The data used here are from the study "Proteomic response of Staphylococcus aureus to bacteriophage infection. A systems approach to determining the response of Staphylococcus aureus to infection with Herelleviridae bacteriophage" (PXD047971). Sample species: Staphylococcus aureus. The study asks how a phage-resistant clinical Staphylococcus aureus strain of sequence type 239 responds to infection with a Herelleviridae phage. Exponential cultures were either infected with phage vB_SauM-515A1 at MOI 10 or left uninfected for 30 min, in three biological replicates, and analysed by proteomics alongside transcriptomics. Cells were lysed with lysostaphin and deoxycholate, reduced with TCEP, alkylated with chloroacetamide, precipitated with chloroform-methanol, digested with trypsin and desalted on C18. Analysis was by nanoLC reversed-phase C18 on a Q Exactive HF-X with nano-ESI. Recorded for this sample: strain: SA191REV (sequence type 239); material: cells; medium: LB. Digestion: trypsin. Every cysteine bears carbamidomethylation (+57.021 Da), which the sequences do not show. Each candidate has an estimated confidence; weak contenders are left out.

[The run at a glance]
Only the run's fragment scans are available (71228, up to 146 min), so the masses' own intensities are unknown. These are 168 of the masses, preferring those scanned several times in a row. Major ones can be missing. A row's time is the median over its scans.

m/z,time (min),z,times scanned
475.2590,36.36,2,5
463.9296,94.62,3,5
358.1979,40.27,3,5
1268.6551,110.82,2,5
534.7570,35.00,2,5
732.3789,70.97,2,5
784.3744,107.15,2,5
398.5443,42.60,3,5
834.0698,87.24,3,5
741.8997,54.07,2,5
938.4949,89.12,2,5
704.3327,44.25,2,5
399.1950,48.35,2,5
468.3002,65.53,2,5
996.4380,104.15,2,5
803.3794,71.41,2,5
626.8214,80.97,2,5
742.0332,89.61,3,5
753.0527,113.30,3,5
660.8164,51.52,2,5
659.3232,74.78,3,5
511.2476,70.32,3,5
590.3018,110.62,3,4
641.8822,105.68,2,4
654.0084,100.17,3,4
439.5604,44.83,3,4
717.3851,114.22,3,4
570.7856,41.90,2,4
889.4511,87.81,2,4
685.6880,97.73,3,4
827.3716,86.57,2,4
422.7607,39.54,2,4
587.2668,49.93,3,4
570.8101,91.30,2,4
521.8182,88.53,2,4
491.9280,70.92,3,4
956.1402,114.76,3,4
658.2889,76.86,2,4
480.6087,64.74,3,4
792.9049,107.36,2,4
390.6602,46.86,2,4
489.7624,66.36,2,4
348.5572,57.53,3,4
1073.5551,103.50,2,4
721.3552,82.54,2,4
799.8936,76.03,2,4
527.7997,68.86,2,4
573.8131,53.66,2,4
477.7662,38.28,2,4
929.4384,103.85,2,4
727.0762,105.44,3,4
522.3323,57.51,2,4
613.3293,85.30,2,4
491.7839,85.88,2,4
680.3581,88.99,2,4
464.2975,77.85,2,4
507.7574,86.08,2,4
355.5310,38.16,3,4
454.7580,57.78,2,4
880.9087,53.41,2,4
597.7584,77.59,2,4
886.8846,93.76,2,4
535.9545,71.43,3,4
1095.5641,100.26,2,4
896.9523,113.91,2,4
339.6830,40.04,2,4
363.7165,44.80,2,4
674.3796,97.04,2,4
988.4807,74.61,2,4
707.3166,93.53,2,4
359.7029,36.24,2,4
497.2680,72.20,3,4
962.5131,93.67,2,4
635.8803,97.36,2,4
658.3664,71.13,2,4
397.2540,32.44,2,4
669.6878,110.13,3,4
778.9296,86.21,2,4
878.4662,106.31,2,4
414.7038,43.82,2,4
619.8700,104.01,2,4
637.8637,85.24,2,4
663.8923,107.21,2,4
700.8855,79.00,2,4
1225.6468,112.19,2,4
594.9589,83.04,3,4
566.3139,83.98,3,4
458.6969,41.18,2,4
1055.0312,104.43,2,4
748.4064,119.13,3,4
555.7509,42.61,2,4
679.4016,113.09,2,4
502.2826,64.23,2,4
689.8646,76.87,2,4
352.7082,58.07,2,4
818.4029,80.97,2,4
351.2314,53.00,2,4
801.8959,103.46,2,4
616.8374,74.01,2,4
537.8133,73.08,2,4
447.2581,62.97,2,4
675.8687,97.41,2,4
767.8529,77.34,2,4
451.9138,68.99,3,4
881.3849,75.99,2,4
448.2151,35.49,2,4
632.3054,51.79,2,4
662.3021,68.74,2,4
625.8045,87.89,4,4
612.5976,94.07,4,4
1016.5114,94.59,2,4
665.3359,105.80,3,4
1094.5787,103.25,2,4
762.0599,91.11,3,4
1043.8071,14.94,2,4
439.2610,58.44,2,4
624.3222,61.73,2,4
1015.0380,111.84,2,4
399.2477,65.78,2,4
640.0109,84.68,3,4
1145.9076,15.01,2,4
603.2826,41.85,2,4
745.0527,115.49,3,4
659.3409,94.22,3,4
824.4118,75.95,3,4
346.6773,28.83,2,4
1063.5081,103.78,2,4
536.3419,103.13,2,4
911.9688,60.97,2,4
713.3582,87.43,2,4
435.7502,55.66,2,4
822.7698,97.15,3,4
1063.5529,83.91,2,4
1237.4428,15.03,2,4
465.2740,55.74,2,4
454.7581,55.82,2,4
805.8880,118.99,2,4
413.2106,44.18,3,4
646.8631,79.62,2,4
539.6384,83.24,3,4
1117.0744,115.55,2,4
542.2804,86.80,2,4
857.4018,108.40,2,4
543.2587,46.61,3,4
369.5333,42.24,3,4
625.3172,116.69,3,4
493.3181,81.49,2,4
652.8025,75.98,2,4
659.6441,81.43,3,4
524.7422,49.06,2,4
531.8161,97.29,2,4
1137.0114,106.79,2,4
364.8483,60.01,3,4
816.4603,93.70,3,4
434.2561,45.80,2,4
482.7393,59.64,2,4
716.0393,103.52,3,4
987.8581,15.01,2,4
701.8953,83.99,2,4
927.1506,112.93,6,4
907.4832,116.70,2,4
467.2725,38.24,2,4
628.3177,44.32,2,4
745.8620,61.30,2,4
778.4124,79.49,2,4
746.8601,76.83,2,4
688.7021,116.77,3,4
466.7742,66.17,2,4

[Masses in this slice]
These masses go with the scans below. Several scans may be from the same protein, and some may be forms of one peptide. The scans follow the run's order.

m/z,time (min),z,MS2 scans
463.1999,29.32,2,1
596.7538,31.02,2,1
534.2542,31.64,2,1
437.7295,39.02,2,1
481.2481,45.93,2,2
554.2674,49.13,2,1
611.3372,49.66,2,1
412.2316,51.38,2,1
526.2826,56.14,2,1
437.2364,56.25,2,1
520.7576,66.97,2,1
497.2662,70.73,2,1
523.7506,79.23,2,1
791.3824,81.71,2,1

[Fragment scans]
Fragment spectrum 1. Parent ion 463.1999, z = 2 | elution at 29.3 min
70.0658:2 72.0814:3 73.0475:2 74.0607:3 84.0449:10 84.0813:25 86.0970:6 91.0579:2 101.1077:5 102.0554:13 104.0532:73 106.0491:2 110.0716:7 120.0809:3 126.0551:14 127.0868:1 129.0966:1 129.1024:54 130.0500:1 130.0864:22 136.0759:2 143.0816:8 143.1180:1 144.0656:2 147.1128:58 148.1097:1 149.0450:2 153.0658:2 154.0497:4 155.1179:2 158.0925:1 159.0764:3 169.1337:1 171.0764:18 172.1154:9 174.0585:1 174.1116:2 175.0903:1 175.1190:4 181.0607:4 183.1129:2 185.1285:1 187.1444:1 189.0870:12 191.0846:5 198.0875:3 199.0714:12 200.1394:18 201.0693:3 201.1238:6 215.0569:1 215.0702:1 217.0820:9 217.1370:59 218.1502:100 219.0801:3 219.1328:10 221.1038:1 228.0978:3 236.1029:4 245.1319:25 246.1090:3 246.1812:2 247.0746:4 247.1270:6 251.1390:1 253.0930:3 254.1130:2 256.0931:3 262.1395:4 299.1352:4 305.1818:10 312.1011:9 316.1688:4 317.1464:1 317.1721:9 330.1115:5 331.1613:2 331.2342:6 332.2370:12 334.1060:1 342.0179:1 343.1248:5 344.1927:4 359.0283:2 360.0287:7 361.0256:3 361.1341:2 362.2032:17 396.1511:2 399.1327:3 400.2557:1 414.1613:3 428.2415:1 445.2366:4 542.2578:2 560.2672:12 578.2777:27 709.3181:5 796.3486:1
First choice: ESMDTGSAK 99%
From: Foldase protein PrsA (prsA, P60747)
What each peak is: 147.1128 [y1+] | 218.1502 [y2+] | 305.1818 [y3+] | 362.2032 [y4+] | 578.2777 [y6+] | 709.3181 [y7+] | 796.3486 [y8+] | 217.0820 [b2+] | 129.1024 [y1-H2O+] | 130.0864 [y1-NH3+] | 200.1394 [y2-H2O+] | 201.1238 [y2-NH3+] | 344.1927 [y4-H2O+] | 445.2366 [y5-H2O+] | 560.2672 [y6-H2O+] | 199.0714 [b2-H2O+] | 330.1115 [b3-H2O+] | 102.0554 [a1+] | 189.0870 [a2+] | 159.0764 [TG internal] | 191.0846 [SM-CO internal] | 201.0693 [SM-H2O internal] | 219.0801 [SM internal] | 228.0978 [TGS-H2O internal] | 246.1090 [TGS internal] | 247.0746 [MD internal] | 317.1464 [TGSA internal] | 334.1060 [SMD internal] | 361.1341 [DTGS internal] | 74.0607 [Imm-T] | 84.0449 [Imm-E-H2O] | 84.0813 [Imm-K-NH3] | 101.1077 [Imm-K] | 104.0532 [Imm-M]

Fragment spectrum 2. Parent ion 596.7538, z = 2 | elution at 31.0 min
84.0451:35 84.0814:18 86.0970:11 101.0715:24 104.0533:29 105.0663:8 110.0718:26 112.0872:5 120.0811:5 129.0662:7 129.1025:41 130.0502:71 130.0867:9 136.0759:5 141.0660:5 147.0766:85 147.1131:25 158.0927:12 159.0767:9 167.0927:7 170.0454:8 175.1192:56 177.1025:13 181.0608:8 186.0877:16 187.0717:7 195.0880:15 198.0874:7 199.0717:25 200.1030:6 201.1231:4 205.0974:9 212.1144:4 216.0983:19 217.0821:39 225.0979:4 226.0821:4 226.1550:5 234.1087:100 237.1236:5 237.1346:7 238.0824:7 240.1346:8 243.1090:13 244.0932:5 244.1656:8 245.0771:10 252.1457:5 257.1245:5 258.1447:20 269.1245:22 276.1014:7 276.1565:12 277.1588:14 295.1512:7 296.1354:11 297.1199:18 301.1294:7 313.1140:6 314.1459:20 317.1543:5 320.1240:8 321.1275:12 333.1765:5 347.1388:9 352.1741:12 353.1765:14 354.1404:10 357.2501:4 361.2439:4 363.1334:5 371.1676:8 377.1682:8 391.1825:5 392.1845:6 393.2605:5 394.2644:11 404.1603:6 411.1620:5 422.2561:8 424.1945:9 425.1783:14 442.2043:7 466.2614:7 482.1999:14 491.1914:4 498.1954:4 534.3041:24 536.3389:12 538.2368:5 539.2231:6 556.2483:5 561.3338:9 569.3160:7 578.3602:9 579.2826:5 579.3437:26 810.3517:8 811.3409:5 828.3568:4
First choice: QGGAQGGQSGMSQ 99%
From: Foldase protein PrsA (prsA, P60747)
What each peak is: 147.0766 [y1+] | 234.1087 [y2+] | 186.0877 [b2+] | 243.1090 [b3+] | 314.1459 [b4+] | 442.2043 [b5+] | 556.2483 [b7+] | 828.3568 [b10+] | 129.0662 [y1-H2O+] | 130.0502 [y1-NH3+] | 216.0983 [y2-H2O+] | 217.0821 [y2-NH3+] | 347.1388 [y3-H2O+] | 404.1603 [y4-H2O+] | 491.1914 [y5-H2O+] | 225.0979 [b3-H2O+] | 226.0821 [b3-NH3+] | 296.1354 [b4-H2O+] | 297.1199 [b4-NH3+] | 424.1945 [b5-H2O+] | 425.1783 [b5-NH3+] | 482.1999 [b6-NH3+] | 538.2368 [b7-H2O+] | 539.2231 [b7-NH3+] | 810.3517 [b10-H2O+] | 811.3409 [b10-NH3+] | 101.0715 [a1+] | 158.0927 [a2+] | 200.1030 [AQ internal] | 257.1245 [GAQ internal] | 276.1014 [SGM internal] | 363.1334 [SGMS internal] | 371.1676 [QGGQ internal] | 84.0451 [Imm-Q-NH3] | 104.0533 [Imm-M]

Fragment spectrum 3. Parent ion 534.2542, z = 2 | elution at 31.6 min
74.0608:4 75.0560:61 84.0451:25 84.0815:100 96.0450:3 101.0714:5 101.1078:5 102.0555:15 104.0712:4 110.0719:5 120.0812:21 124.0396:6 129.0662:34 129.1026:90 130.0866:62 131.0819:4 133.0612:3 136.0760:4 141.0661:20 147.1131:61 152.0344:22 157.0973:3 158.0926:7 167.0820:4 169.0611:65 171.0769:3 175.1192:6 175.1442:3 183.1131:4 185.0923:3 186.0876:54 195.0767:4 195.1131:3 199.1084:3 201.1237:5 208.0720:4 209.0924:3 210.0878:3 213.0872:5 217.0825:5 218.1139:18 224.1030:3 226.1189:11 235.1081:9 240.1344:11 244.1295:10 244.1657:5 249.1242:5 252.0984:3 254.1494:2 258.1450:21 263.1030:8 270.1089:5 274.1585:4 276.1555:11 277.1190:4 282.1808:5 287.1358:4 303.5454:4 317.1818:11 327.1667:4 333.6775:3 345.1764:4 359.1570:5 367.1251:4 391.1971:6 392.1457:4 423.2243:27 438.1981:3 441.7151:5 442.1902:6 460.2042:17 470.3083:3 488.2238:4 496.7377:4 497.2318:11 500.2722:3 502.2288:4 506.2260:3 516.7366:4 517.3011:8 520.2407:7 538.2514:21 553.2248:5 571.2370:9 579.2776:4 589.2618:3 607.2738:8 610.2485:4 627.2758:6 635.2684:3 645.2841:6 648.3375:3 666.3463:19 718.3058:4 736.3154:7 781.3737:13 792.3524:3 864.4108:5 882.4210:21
First choice: GQTDKDFEK 99%
From: Foldase protein PrsA (prsA, P60747)
What each peak is: 147.1131 [y1+] | 276.1555 [y2+] | 423.2243 [y3+] | 538.2514 [y4+] | 666.3463 [y5+] | 333.6775 [y5++] | 781.3737 [y6+] | 882.4210 [y7+] | 441.7151 [y7++] | 186.0876 [b2+] | 287.1358 [b3+] | 645.2841 [b6+] | 792.3524 [b7+] | 129.1026 [y1-H2O+] | 130.0866 [y1-NH3+] | 258.1450 [y2-H2O+] | 520.2407 [y4-H2O+] | 648.3375 [y5-H2O+] | 864.4108 [y7-H2O+] | 496.7377 [y8-H2O++] | 497.2318 [y8-NH3++] | 169.0611 [b2-NH3+] | 270.1089 [b3-NH3+] | 627.2758 [b6-H2O+] | 158.0926 [a2+] | 327.1667 [TDK-H2O internal] | 345.1764 [TDK internal] | 359.1570 [DKD internal] | 391.1971 [KDF internal] | 392.1457 [DFE internal] | 460.2042 [TDKD internal] | 506.2260 [DKDF internal] | 74.0608 [Imm-T] | 84.0451 [Imm-E-H2O] | 84.0815 [Imm-K-NH3] | 101.0714 [Imm-Q] | 101.1078 [Imm-K] | 102.0555 [Imm-E] | 120.0812 [Imm-F]

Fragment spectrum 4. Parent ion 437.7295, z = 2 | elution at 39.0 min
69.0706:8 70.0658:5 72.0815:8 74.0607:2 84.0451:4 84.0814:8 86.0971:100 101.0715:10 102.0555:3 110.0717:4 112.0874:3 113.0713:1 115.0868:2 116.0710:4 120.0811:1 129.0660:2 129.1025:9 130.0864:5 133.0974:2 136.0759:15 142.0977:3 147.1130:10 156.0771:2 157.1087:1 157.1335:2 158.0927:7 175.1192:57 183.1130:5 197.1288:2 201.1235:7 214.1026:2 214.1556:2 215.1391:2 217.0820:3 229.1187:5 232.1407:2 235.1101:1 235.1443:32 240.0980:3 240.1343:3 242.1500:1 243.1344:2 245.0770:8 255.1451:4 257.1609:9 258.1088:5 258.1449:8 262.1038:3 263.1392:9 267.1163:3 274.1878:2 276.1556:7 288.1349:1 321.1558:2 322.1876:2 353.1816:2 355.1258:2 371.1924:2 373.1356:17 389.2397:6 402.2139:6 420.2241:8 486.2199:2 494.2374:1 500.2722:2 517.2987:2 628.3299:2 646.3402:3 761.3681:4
First choice: IDEQIEK 99%
From: Foldase protein PrsA (prsA, P60747)
What each peak is: 147.1130 [y1+] | 276.1556 [y2+] | 389.2397 [y3+] | 517.2987 [y4+] | 646.3402 [y5+] | 761.3681 [y6+] | 229.1187 [b2+] | 486.2199 [b4+] | 129.1025 [y1-H2O+] | 130.0864 [y1-NH3+] | 258.1449 [y2-H2O+] | 500.2722 [y4-NH3+] | 628.3299 [y5-H2O+] | 201.1235 [a2+] | 353.1816 [EQI-H2O internal] | 355.1258 [DEQ-H2O internal] | 371.1924 [EQI internal] | 373.1356 [DEQ internal] | 84.0451 [Imm-E-H2O] | 84.0814 [Imm-K-NH3] | 86.0971 [Imm-L/I] | 101.0715 [Imm-Q] | 102.0555 [Imm-E]

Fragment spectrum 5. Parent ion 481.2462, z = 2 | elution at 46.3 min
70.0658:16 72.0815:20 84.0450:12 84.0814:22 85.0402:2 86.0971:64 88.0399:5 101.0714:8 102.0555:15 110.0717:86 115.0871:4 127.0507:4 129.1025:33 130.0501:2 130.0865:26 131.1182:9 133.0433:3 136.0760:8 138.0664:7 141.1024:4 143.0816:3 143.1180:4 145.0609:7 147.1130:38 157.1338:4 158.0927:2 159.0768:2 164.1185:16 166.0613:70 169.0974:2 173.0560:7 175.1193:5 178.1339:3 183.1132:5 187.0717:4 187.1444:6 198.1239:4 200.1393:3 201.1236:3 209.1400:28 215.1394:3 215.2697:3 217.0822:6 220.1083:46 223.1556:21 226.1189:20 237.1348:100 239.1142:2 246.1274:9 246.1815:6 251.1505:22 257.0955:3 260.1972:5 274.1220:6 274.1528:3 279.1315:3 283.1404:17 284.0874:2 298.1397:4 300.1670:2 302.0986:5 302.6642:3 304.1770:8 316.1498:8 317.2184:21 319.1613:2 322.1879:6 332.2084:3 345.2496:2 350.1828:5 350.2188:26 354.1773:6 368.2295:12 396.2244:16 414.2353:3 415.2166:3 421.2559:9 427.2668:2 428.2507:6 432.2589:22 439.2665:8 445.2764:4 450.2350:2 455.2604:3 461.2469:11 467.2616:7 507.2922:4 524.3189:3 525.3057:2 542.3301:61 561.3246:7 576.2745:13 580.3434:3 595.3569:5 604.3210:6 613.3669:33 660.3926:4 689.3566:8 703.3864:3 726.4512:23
First choice: DGEVSEVVK 85% or none of these 15%
From: Foldase protein PrsA (prsA, P60747)
What each peak is: 147.1130 [y1+] | 246.1815 [y2+] | 345.2496 [y3+] | 561.3246 [y5+] | 660.3926 [y6+] | 173.0560 [b2+] | 302.0986 [b3+] | 129.1025 [y1-H2O+] | 130.0865 [y1-NH3+] | 322.1879 [y6-NH3++] | 415.2166 [y8-NH3++] | 284.0874 [b3-H2O+] | 88.0399 [a1+] | 145.0609 [a2+] | 72.0815 [Imm-V] | 84.0450 [Imm-E-H2O] | 84.0814 [Imm-K-NH3] | 102.0555 [Imm-E]

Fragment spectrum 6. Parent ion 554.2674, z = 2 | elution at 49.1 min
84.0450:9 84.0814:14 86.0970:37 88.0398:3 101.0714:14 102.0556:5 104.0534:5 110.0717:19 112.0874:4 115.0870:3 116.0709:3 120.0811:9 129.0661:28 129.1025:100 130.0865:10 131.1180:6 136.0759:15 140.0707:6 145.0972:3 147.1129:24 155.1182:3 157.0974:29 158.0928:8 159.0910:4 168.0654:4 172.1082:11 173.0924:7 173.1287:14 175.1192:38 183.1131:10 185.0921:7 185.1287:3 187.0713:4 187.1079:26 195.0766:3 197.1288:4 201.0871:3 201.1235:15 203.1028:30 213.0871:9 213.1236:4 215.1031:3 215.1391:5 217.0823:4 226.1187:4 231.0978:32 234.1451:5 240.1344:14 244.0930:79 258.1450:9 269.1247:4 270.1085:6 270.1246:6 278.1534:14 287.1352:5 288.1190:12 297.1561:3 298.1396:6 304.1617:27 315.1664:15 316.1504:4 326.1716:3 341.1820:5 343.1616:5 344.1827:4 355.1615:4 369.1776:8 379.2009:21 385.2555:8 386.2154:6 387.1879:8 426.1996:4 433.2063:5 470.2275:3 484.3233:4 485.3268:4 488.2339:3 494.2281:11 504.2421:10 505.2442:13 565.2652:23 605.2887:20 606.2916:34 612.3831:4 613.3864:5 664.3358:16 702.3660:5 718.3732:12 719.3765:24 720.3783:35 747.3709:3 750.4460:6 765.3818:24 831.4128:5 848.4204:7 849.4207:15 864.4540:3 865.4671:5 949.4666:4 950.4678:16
First choice: AGDVTVADTMK 90%
From: Foldase protein PrsA (prsA, P60747)
What each peak is: 147.1129 [y1+] | 278.1534 [y2+] | 379.2009 [y3+] | 494.2281 [y4+] | 565.2652 [y5+] | 664.3358 [y6+] | 765.3818 [y7+] | 864.4540 [y8+] | 129.0661 [b2+] | 244.0930 [b3+] | 343.1616 [b4+] | 129.1025 [y1-H2O+] | 130.0865 [y1-NH3+] | 747.3709 [y7-H2O+] | 426.1996 [b5-H2O+] | 101.0714 [a2+] | 315.1664 [a4+] | 270.1085 [ADT-H2O internal] | 288.1190 [ADT internal] | 298.1396 [DVT-H2O internal] | 316.1504 [DVT internal] | 84.0814 [Imm-K-NH3] | 88.0398 [Imm-D] | 104.0534 [Imm-M]
Likely co-fragmented peptide: GVTELTAEER (2+, m/z 552.78): 157.0974 [b2+] | 175.1192 [y1+] | 258.1450 [b3+] | 304.1617 [y2+] | 387.1879 [b4+] | 433.2063 [y3+] | 504.2421 [y4+] | 605.2887 [y5+] | 718.3732 [y6+]

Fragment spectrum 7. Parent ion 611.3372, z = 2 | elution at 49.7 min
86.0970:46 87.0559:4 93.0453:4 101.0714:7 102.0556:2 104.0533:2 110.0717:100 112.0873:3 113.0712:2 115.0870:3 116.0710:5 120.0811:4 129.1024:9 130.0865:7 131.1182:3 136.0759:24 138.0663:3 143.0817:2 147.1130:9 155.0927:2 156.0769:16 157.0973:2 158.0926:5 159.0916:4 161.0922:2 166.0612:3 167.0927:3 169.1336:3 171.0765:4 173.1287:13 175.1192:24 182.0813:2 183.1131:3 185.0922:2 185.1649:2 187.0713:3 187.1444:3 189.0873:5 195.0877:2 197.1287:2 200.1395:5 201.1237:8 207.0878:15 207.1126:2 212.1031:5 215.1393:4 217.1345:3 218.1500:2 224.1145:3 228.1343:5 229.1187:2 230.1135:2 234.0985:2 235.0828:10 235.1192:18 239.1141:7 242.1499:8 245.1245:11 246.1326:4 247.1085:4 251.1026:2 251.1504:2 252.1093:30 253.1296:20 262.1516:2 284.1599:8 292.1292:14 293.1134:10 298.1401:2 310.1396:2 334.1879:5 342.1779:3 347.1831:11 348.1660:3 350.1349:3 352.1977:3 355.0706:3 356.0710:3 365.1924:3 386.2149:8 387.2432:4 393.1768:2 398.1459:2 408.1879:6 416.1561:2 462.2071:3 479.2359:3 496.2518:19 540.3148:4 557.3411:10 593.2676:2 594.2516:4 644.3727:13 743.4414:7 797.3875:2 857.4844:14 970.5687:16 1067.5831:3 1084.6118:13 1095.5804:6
First choice: HNLNVSPATIR 99%
From: Heat-inducible transcription repressor HrcA (hrcA, P68794)
What each peak is: 175.1192 [y1+] | 557.3411 [y5+] | 644.3727 [y6+] | 743.4414 [y7+] | 857.4844 [y8+] | 970.5687 [y9+] | 1084.6118 [y10+] | 252.1093 [b2+] | 365.1924 [b3+] | 479.2359 [b4+] | 158.0926 [y1-NH3+] | 540.3148 [y5-NH3+] | 1067.5831 [y10-NH3+] | 234.0985 [b2-H2O+] | 235.0828 [b2-NH3+] | 347.1831 [b3-H2O+] | 348.1660 [b3-NH3+] | 462.2071 [b4-NH3+] | 224.1145 [a2+] | 157.0973 [SP-CO internal] | 185.0922 [SP internal] | 187.1444 [TI-CO internal] | 197.1287 [TI-H2O internal] | 200.1395 [NL-CO internal] | 215.1393 [TI internal] | 228.1343 [NL internal] | 284.1599 [VSP internal] | 342.1779 [NLN internal] | 86.0970 [Imm-L/I] | 87.0559 [Imm-N] | 110.0717 [Imm-H] | 112.0873 [Imm-R-NH3]

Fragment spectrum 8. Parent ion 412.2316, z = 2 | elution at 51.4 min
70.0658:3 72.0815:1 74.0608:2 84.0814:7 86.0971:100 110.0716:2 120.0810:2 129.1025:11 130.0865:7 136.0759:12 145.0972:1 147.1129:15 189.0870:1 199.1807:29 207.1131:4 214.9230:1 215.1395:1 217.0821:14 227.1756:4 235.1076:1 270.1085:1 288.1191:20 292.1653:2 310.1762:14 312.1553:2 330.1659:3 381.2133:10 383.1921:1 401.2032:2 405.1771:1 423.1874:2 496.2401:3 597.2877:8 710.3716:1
First choice: LLTDAYK 99%
From: Foldase protein PrsA (prsA, P60747)
What each peak is: 147.1129 [y1+] | 310.1762 [y2+] | 381.2133 [y3+] | 496.2401 [y4+] | 597.2877 [y5+] | 710.3716 [y6+] | 227.1756 [b2+] | 129.1025 [y1-H2O+] | 130.0865 [y1-NH3+] | 292.1653 [y2-H2O+] | 199.1807 [a2+] | 189.0870 [TD-CO internal] | 207.1131 [AY-CO internal] | 215.1395 [LT internal] | 217.0821 [TD internal] | 235.1076 [AY internal] | 270.1085 [TDA-H2O internal] | 288.1191 [TDA internal] | 312.1553 [LTD-H2O internal] | 330.1659 [LTD internal] | 401.2032 [LTDA internal] | 74.0608 [Imm-T] | 84.0814 [Imm-K-NH3] | 86.0971 [Imm-L/I] | 136.0759 [Imm-Y]

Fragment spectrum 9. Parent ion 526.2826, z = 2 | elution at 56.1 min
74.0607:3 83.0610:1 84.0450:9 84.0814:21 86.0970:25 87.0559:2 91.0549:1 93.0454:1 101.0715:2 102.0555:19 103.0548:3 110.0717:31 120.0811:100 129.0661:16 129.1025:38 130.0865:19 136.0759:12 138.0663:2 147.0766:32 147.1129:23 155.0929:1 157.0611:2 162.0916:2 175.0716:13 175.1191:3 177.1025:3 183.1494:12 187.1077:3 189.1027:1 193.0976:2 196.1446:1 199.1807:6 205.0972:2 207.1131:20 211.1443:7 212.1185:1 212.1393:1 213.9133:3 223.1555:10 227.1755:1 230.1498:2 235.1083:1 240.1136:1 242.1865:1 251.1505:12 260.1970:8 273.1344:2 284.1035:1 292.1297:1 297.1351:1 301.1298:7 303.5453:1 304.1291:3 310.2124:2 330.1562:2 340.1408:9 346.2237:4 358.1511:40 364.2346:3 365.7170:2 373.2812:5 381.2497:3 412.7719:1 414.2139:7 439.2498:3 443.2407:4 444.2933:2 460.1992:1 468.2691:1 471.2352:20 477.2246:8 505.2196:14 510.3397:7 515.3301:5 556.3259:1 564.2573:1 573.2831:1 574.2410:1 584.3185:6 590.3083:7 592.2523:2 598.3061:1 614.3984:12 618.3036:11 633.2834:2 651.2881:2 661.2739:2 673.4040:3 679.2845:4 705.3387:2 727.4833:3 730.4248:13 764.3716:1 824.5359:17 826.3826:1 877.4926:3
First choice: SSFGYHIIK 99%
From: Foldase protein PrsA (prsA, P60747)
What each peak is: 147.1129 [y1+] | 260.1970 [y2+] | 373.2812 [y3+] | 510.3397 [y4+] | 673.4040 [y5+] | 730.4248 [y6+] | 365.7170 [y6++] | 877.4926 [y7+] | 439.2498 [y7++] | 175.0716 [b2+] | 679.2845 [b6+] | 129.1025 [y1-H2O+] | 130.0865 [y1-NH3+] | 242.1865 [y2-H2O+] | 157.0611 [b2-H2O+] | 304.1291 [b3-H2O+] | 661.2739 [b6-H2O+] | 147.0766 [a2+] | 651.2881 [a6+] | 177.1025 [FG-CO internal] | 199.1807 [II-CO internal] | 205.0972 [FG internal] | 207.1131 [SF-CO internal] | 223.1555 [HI-CO internal] | 227.1755 [II internal] | 235.1083 [SF internal] | 251.1505 [HI internal] | 273.1344 [YH-CO internal] | 292.1297 [SFG internal] | 301.1298 [YH internal] | 358.1511 [GYH internal] | 364.2346 [HII internal] | 414.2139 [YHI internal] | 471.2352 [GYHI internal] | 505.2196 [FGYH internal] | 84.0814 [Imm-K-NH3] | 86.0970 [Imm-L/I] | 110.0717 [Imm-H] | 120.0811 [Imm-F] | 136.0759 [Imm-Y]

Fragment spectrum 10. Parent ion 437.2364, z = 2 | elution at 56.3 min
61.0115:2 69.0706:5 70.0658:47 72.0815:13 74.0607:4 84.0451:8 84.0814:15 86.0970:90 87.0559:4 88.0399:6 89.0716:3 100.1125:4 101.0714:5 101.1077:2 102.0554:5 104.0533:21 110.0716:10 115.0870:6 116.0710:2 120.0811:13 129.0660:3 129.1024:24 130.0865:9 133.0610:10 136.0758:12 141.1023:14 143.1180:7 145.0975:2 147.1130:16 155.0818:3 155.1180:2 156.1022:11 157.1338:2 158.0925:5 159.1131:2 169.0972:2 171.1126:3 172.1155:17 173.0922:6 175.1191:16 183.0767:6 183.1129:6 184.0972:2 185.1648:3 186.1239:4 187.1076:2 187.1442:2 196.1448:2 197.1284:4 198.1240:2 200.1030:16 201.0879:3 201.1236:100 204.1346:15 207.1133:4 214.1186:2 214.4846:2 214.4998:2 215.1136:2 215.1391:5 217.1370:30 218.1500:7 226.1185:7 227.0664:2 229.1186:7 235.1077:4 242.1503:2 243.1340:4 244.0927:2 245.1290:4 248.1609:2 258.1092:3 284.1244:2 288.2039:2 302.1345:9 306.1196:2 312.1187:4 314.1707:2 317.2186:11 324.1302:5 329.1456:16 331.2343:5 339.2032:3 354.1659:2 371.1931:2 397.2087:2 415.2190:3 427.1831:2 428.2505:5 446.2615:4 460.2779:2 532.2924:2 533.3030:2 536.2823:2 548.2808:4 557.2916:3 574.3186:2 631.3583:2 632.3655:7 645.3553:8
First choice: DIAQELGK 99%
From: Aldo/keto reductase (yvgN, A0A2I7Y4F2)
What each peak is: 147.1130 [y1+] | 204.1346 [y2+] | 317.2186 [y3+] | 446.2615 [y4+] | 574.3186 [y5+] | 645.3553 [y6+] | 229.1186 [b2+] | 129.1024 [y1-H2O+] | 130.0865 [y1-NH3+] | 186.1239 [y2-H2O+] | 187.1076 [y2-NH3+] | 428.2505 [y4-H2O+] | 557.2916 [y5-NH3+] | 88.0399 [a1+] | 201.1236 [a2+] | 329.1456 [AQE internal] | 371.1931 [QEL internal] | 84.0451 [Imm-E-H2O] | 84.0814 [Imm-K-NH3] | 86.0970 [Imm-L/I] | 101.0714 [Imm-Q] | 101.1077 [Imm-K] | 102.0554 [Imm-E]

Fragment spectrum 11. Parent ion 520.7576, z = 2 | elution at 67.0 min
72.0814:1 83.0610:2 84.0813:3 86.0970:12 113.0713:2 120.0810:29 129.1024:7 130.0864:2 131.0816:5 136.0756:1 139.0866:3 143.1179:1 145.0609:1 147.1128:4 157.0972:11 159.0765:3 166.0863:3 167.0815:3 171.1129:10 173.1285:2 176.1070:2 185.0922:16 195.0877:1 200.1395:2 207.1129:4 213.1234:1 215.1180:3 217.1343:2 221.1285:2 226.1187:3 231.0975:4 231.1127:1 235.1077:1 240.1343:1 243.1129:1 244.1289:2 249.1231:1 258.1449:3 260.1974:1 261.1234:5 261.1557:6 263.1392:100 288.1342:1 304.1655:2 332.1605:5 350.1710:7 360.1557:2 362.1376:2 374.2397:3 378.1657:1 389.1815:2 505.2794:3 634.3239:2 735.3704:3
First choice: ASFTEMLNK 98%
From: Foldase protein PrsA (prsA, P60747)
What each peak is: 147.1128 [y1+] | 261.1557 [y2+] | 374.2397 [y3+] | 505.2794 [y4+] | 634.3239 [y5+] | 735.3704 [y6+] | 159.0765 [b2+] | 129.1024 [y1-H2O+] | 130.0864 [y1-NH3+] | 244.1289 [y2-NH3+] | 288.1342 [b3-H2O+] | 389.1815 [b4-H2O+] | 131.0816 [a2+] | 360.1557 [FTE-H2O internal] | 362.1376 [TEM internal] | 378.1657 [FTE internal] | 84.0813 [Imm-K-NH3] | 86.0970 [Imm-L/I] | 120.0810 [Imm-F]

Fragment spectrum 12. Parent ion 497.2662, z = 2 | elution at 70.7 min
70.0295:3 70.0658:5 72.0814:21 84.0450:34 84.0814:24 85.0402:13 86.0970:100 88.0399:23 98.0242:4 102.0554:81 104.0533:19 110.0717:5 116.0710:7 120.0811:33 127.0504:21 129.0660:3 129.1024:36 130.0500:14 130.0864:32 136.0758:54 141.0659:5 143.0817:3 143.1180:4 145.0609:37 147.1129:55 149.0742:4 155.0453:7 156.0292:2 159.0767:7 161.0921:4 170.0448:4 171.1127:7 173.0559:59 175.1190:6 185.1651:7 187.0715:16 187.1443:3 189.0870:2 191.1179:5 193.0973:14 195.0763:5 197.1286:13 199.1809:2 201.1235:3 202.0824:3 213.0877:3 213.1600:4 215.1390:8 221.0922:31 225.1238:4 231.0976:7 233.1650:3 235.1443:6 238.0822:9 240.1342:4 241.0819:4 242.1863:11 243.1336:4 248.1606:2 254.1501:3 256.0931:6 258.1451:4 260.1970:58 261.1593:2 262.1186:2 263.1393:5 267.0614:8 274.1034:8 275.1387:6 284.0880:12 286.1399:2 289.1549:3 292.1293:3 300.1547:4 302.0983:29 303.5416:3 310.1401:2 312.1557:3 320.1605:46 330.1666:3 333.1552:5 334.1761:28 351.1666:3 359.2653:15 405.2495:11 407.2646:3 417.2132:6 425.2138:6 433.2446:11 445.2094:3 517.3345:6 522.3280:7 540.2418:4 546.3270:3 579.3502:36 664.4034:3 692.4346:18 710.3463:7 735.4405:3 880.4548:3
First choice: DGELGYVLK 99%
From: Foldase protein PrsA (prsA, P60747)
What each peak is: 147.1129 [y1+] | 260.1970 [y2+] | 359.2653 [y3+] | 522.3280 [y4+] | 579.3502 [y5+] | 692.4346 [y6+] | 173.0559 [b2+] | 302.0983 [b3+] | 129.1024 [y1-H2O+] | 130.0864 [y1-NH3+] | 242.1863 [y2-H2O+] | 155.0453 [b2-H2O+] | 284.0880 [b3-H2O+] | 88.0399 [a1+] | 145.0609 [a2+] | 274.1034 [a3+] | 159.0767 [GE-CO internal] | 185.1651 [VL-CO internal] | 187.0715 [GE internal] | 193.0973 [GY-CO internal] | 213.1600 [VL internal] | 215.1390 [EL-CO internal] | 221.0922 [GY internal] | 225.1238 [EL-H2O internal] | 235.1443 [YV-CO internal] | 243.1336 [EL internal] | 263.1393 [YV internal] | 300.1547 [GEL internal] | 320.1605 [GYV internal] | 334.1761 [LGY internal] | 433.2446 [LGYV internal] | 72.0814 [Imm-V] | 84.0450 [Imm-E-H2O] | 84.0814 [Imm-K-NH3] | 86.0970 [Imm-L/I] | 102.0554 [Imm-E] | 136.0758 [Imm-Y]
Likely co-fragmented peptide: LGLGLDYSR (2+, m/z 497.27): 171.1127 [b2+] | 175.1190 [y1+] | 425.2138 [y3+] | 540.2418 [y4+] | 710.3463 [y6+] | 880.4548 [y8+]

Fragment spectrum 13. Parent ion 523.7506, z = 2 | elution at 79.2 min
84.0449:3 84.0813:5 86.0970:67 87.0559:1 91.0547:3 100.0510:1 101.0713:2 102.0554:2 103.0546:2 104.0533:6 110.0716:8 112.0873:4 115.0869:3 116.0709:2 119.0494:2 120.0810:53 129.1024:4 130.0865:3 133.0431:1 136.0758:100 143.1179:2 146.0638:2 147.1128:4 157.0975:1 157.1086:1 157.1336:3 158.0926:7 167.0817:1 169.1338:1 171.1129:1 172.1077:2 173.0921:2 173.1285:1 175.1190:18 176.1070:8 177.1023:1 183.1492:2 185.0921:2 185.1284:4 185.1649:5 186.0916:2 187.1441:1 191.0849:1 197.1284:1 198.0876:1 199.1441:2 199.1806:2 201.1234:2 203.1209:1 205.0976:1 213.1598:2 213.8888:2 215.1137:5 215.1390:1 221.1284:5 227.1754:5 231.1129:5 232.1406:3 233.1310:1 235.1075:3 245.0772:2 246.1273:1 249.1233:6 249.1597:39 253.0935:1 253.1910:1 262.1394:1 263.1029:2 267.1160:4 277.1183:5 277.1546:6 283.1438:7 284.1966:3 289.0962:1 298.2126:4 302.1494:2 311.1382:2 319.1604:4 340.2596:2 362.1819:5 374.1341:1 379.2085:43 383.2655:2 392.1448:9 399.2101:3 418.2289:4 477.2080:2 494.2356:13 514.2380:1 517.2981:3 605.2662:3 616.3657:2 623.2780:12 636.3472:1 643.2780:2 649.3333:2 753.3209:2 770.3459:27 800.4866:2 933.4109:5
First choice: LYFEDFGR 99%
From: Aldo/keto reductase (yvgN, A0A2I7Y4F2)
What each peak is: 175.1190 [y1+] | 232.1406 [y2+] | 379.2085 [y3+] | 494.2356 [y4+] | 623.2780 [y5+] | 770.3459 [y6+] | 933.4109 [y7+] | 277.1546 [b2+] | 157.1086 [y1-H2O+] | 158.0926 [y1-NH3+] | 215.1137 [y2-NH3+] | 362.1819 [y3-NH3+] | 477.2080 [y4-NH3+] | 605.2662 [y5-H2O+] | 753.3209 [y6-NH3+] | 249.1597 [a2+] | 177.1023 [FG-CO internal] | 205.0976 [FG internal] | 235.1075 [DF-CO internal] | 245.0772 [ED internal] | 249.1233 [FE-CO internal] | 263.1029 [DF internal] | 277.1183 [FE internal] | 283.1438 [YF-CO internal] | 311.1382 [YF internal] | 374.1341 [FED-H2O internal] | 392.1448 [FED internal] | 84.0449 [Imm-E-H2O] | 86.0970 [Imm-L/I] | 102.0554 [Imm-E] | 112.0873 [Imm-R-NH3] | 120.0810 [Imm-F] | 136.0758 [Imm-Y]

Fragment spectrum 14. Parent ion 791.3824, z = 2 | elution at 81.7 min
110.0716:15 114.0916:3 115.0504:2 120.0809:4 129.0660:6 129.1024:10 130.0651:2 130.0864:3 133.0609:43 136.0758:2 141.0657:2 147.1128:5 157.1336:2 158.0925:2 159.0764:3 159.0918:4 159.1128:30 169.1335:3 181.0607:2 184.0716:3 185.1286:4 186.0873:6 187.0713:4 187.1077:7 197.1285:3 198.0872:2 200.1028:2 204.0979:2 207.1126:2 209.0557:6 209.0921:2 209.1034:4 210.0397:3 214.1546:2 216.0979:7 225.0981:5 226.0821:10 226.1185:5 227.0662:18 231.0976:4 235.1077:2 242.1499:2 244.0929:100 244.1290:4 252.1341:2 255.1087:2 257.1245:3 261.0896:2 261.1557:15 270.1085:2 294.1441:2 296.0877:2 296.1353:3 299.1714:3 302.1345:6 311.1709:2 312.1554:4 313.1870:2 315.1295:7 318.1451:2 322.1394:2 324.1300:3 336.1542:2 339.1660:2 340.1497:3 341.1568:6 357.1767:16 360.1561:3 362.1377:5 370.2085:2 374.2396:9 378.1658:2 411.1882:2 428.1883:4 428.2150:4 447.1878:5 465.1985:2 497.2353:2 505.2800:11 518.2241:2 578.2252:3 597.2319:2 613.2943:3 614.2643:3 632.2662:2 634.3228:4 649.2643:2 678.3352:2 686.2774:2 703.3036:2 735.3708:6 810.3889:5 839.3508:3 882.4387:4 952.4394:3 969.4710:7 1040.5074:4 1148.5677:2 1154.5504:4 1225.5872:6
Against scan 11, the neutral mass is about 541.25 Da heavier. The peaks in common include that scan's y1+, y2+, y3+, y4+, y5+ and y6+.
First choice: DQIANASFTEMLNK 99%
From: Foldase protein PrsA (prsA, P60747)
What each peak is: 147.1128 [y1+] | 261.1557 [y2+] | 374.2396 [y3+] | 505.2800 [y4+] | 634.3228 [y5+] | 735.3708 [y6+] | 882.4387 [y7+] | 969.4710 [y8+] | 1040.5074 [y9+] | 1154.5504 [y10+] | 1225.5872 [y11+] | 244.0929 [b2+] | 357.1767 [b3+] | 428.2150 [b4+] | 613.2943 [b6+] | 129.1024 [y1-H2O+] | 130.0864 [y1-NH3+] | 244.1290 [y2-NH3+] | 952.4394 [y8-NH3+] | 226.0821 [b2-H2O+] | 227.0662 [b2-NH3+] | 339.1660 [b3-H2O+] | 340.1497 [b3-NH3+] | 411.1882 [b4-NH3+] | 216.0979 [a2+] | 141.0657 [AS-H2O internal] | 157.1336 [IA-CO internal] | 158.0925 [AN-CO internal] | 159.0764 [AS internal] | 185.1286 [IA internal] | 186.0873 [AN internal] | 207.1126 [SF-CO internal] | 214.1546 [QI-CO internal] | 231.0976 [TE internal] | 235.1077 [SF internal] | 242.1499 [QI internal] | 257.1245 [ANA internal] | 261.0896 [EM internal] | 299.1714 [IAN internal] | 313.1870 [QIA internal] | 318.1451 [SFT-H2O internal] | 336.1542 [SFT internal] | 360.1561 [FTE-H2O internal] | 362.1377 [TEM internal] | 370.2085 [IANA internal] | 378.1658 [FTE internal] | 465.1985 [SFTE internal] | 120.0809 [Imm-F]

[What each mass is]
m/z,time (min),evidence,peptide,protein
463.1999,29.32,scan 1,ESMDTGSAK,prsA
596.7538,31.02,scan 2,QGGAQGGQSGMSQ,prsA
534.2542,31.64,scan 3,GQTDKDFEK,prsA
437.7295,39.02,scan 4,IDEQIEK,prsA
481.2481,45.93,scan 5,DGEVSEVVK,prsA
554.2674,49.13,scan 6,AGDVTVADTMK,prsA
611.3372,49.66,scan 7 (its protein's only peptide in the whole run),HNLNVSPATIR,hrcA (rests on one peptide)
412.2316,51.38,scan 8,LLTDAYK,prsA
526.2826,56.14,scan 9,SSFGYHIIK,prsA
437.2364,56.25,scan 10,DIAQELGK,yvgN
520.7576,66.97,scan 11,ASFTEMLNK,prsA
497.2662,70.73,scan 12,DGELGYVLK,prsA
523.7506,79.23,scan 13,LYFEDFGR,yvgN
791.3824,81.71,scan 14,DQIANASFTEMLNK,prsA

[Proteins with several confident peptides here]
- Scans 1, 2, 3, 4, 5, 6, 8, 9, 11, 12 and 14: 11 peptides of Foldase protein PrsA (prsA, P60747). These scans cover residues 38-48, 53-66, 81-87, 191-199, 201-218, 225-242, 271-277 and 308-320 of its 320 residues.
- Scans 10 and 13: 2 peptides of Aldo/keto reductase (yvgN, A0A2I7Y4F2). These scans cover residues 79-86 and 206-213 of its 283 residues.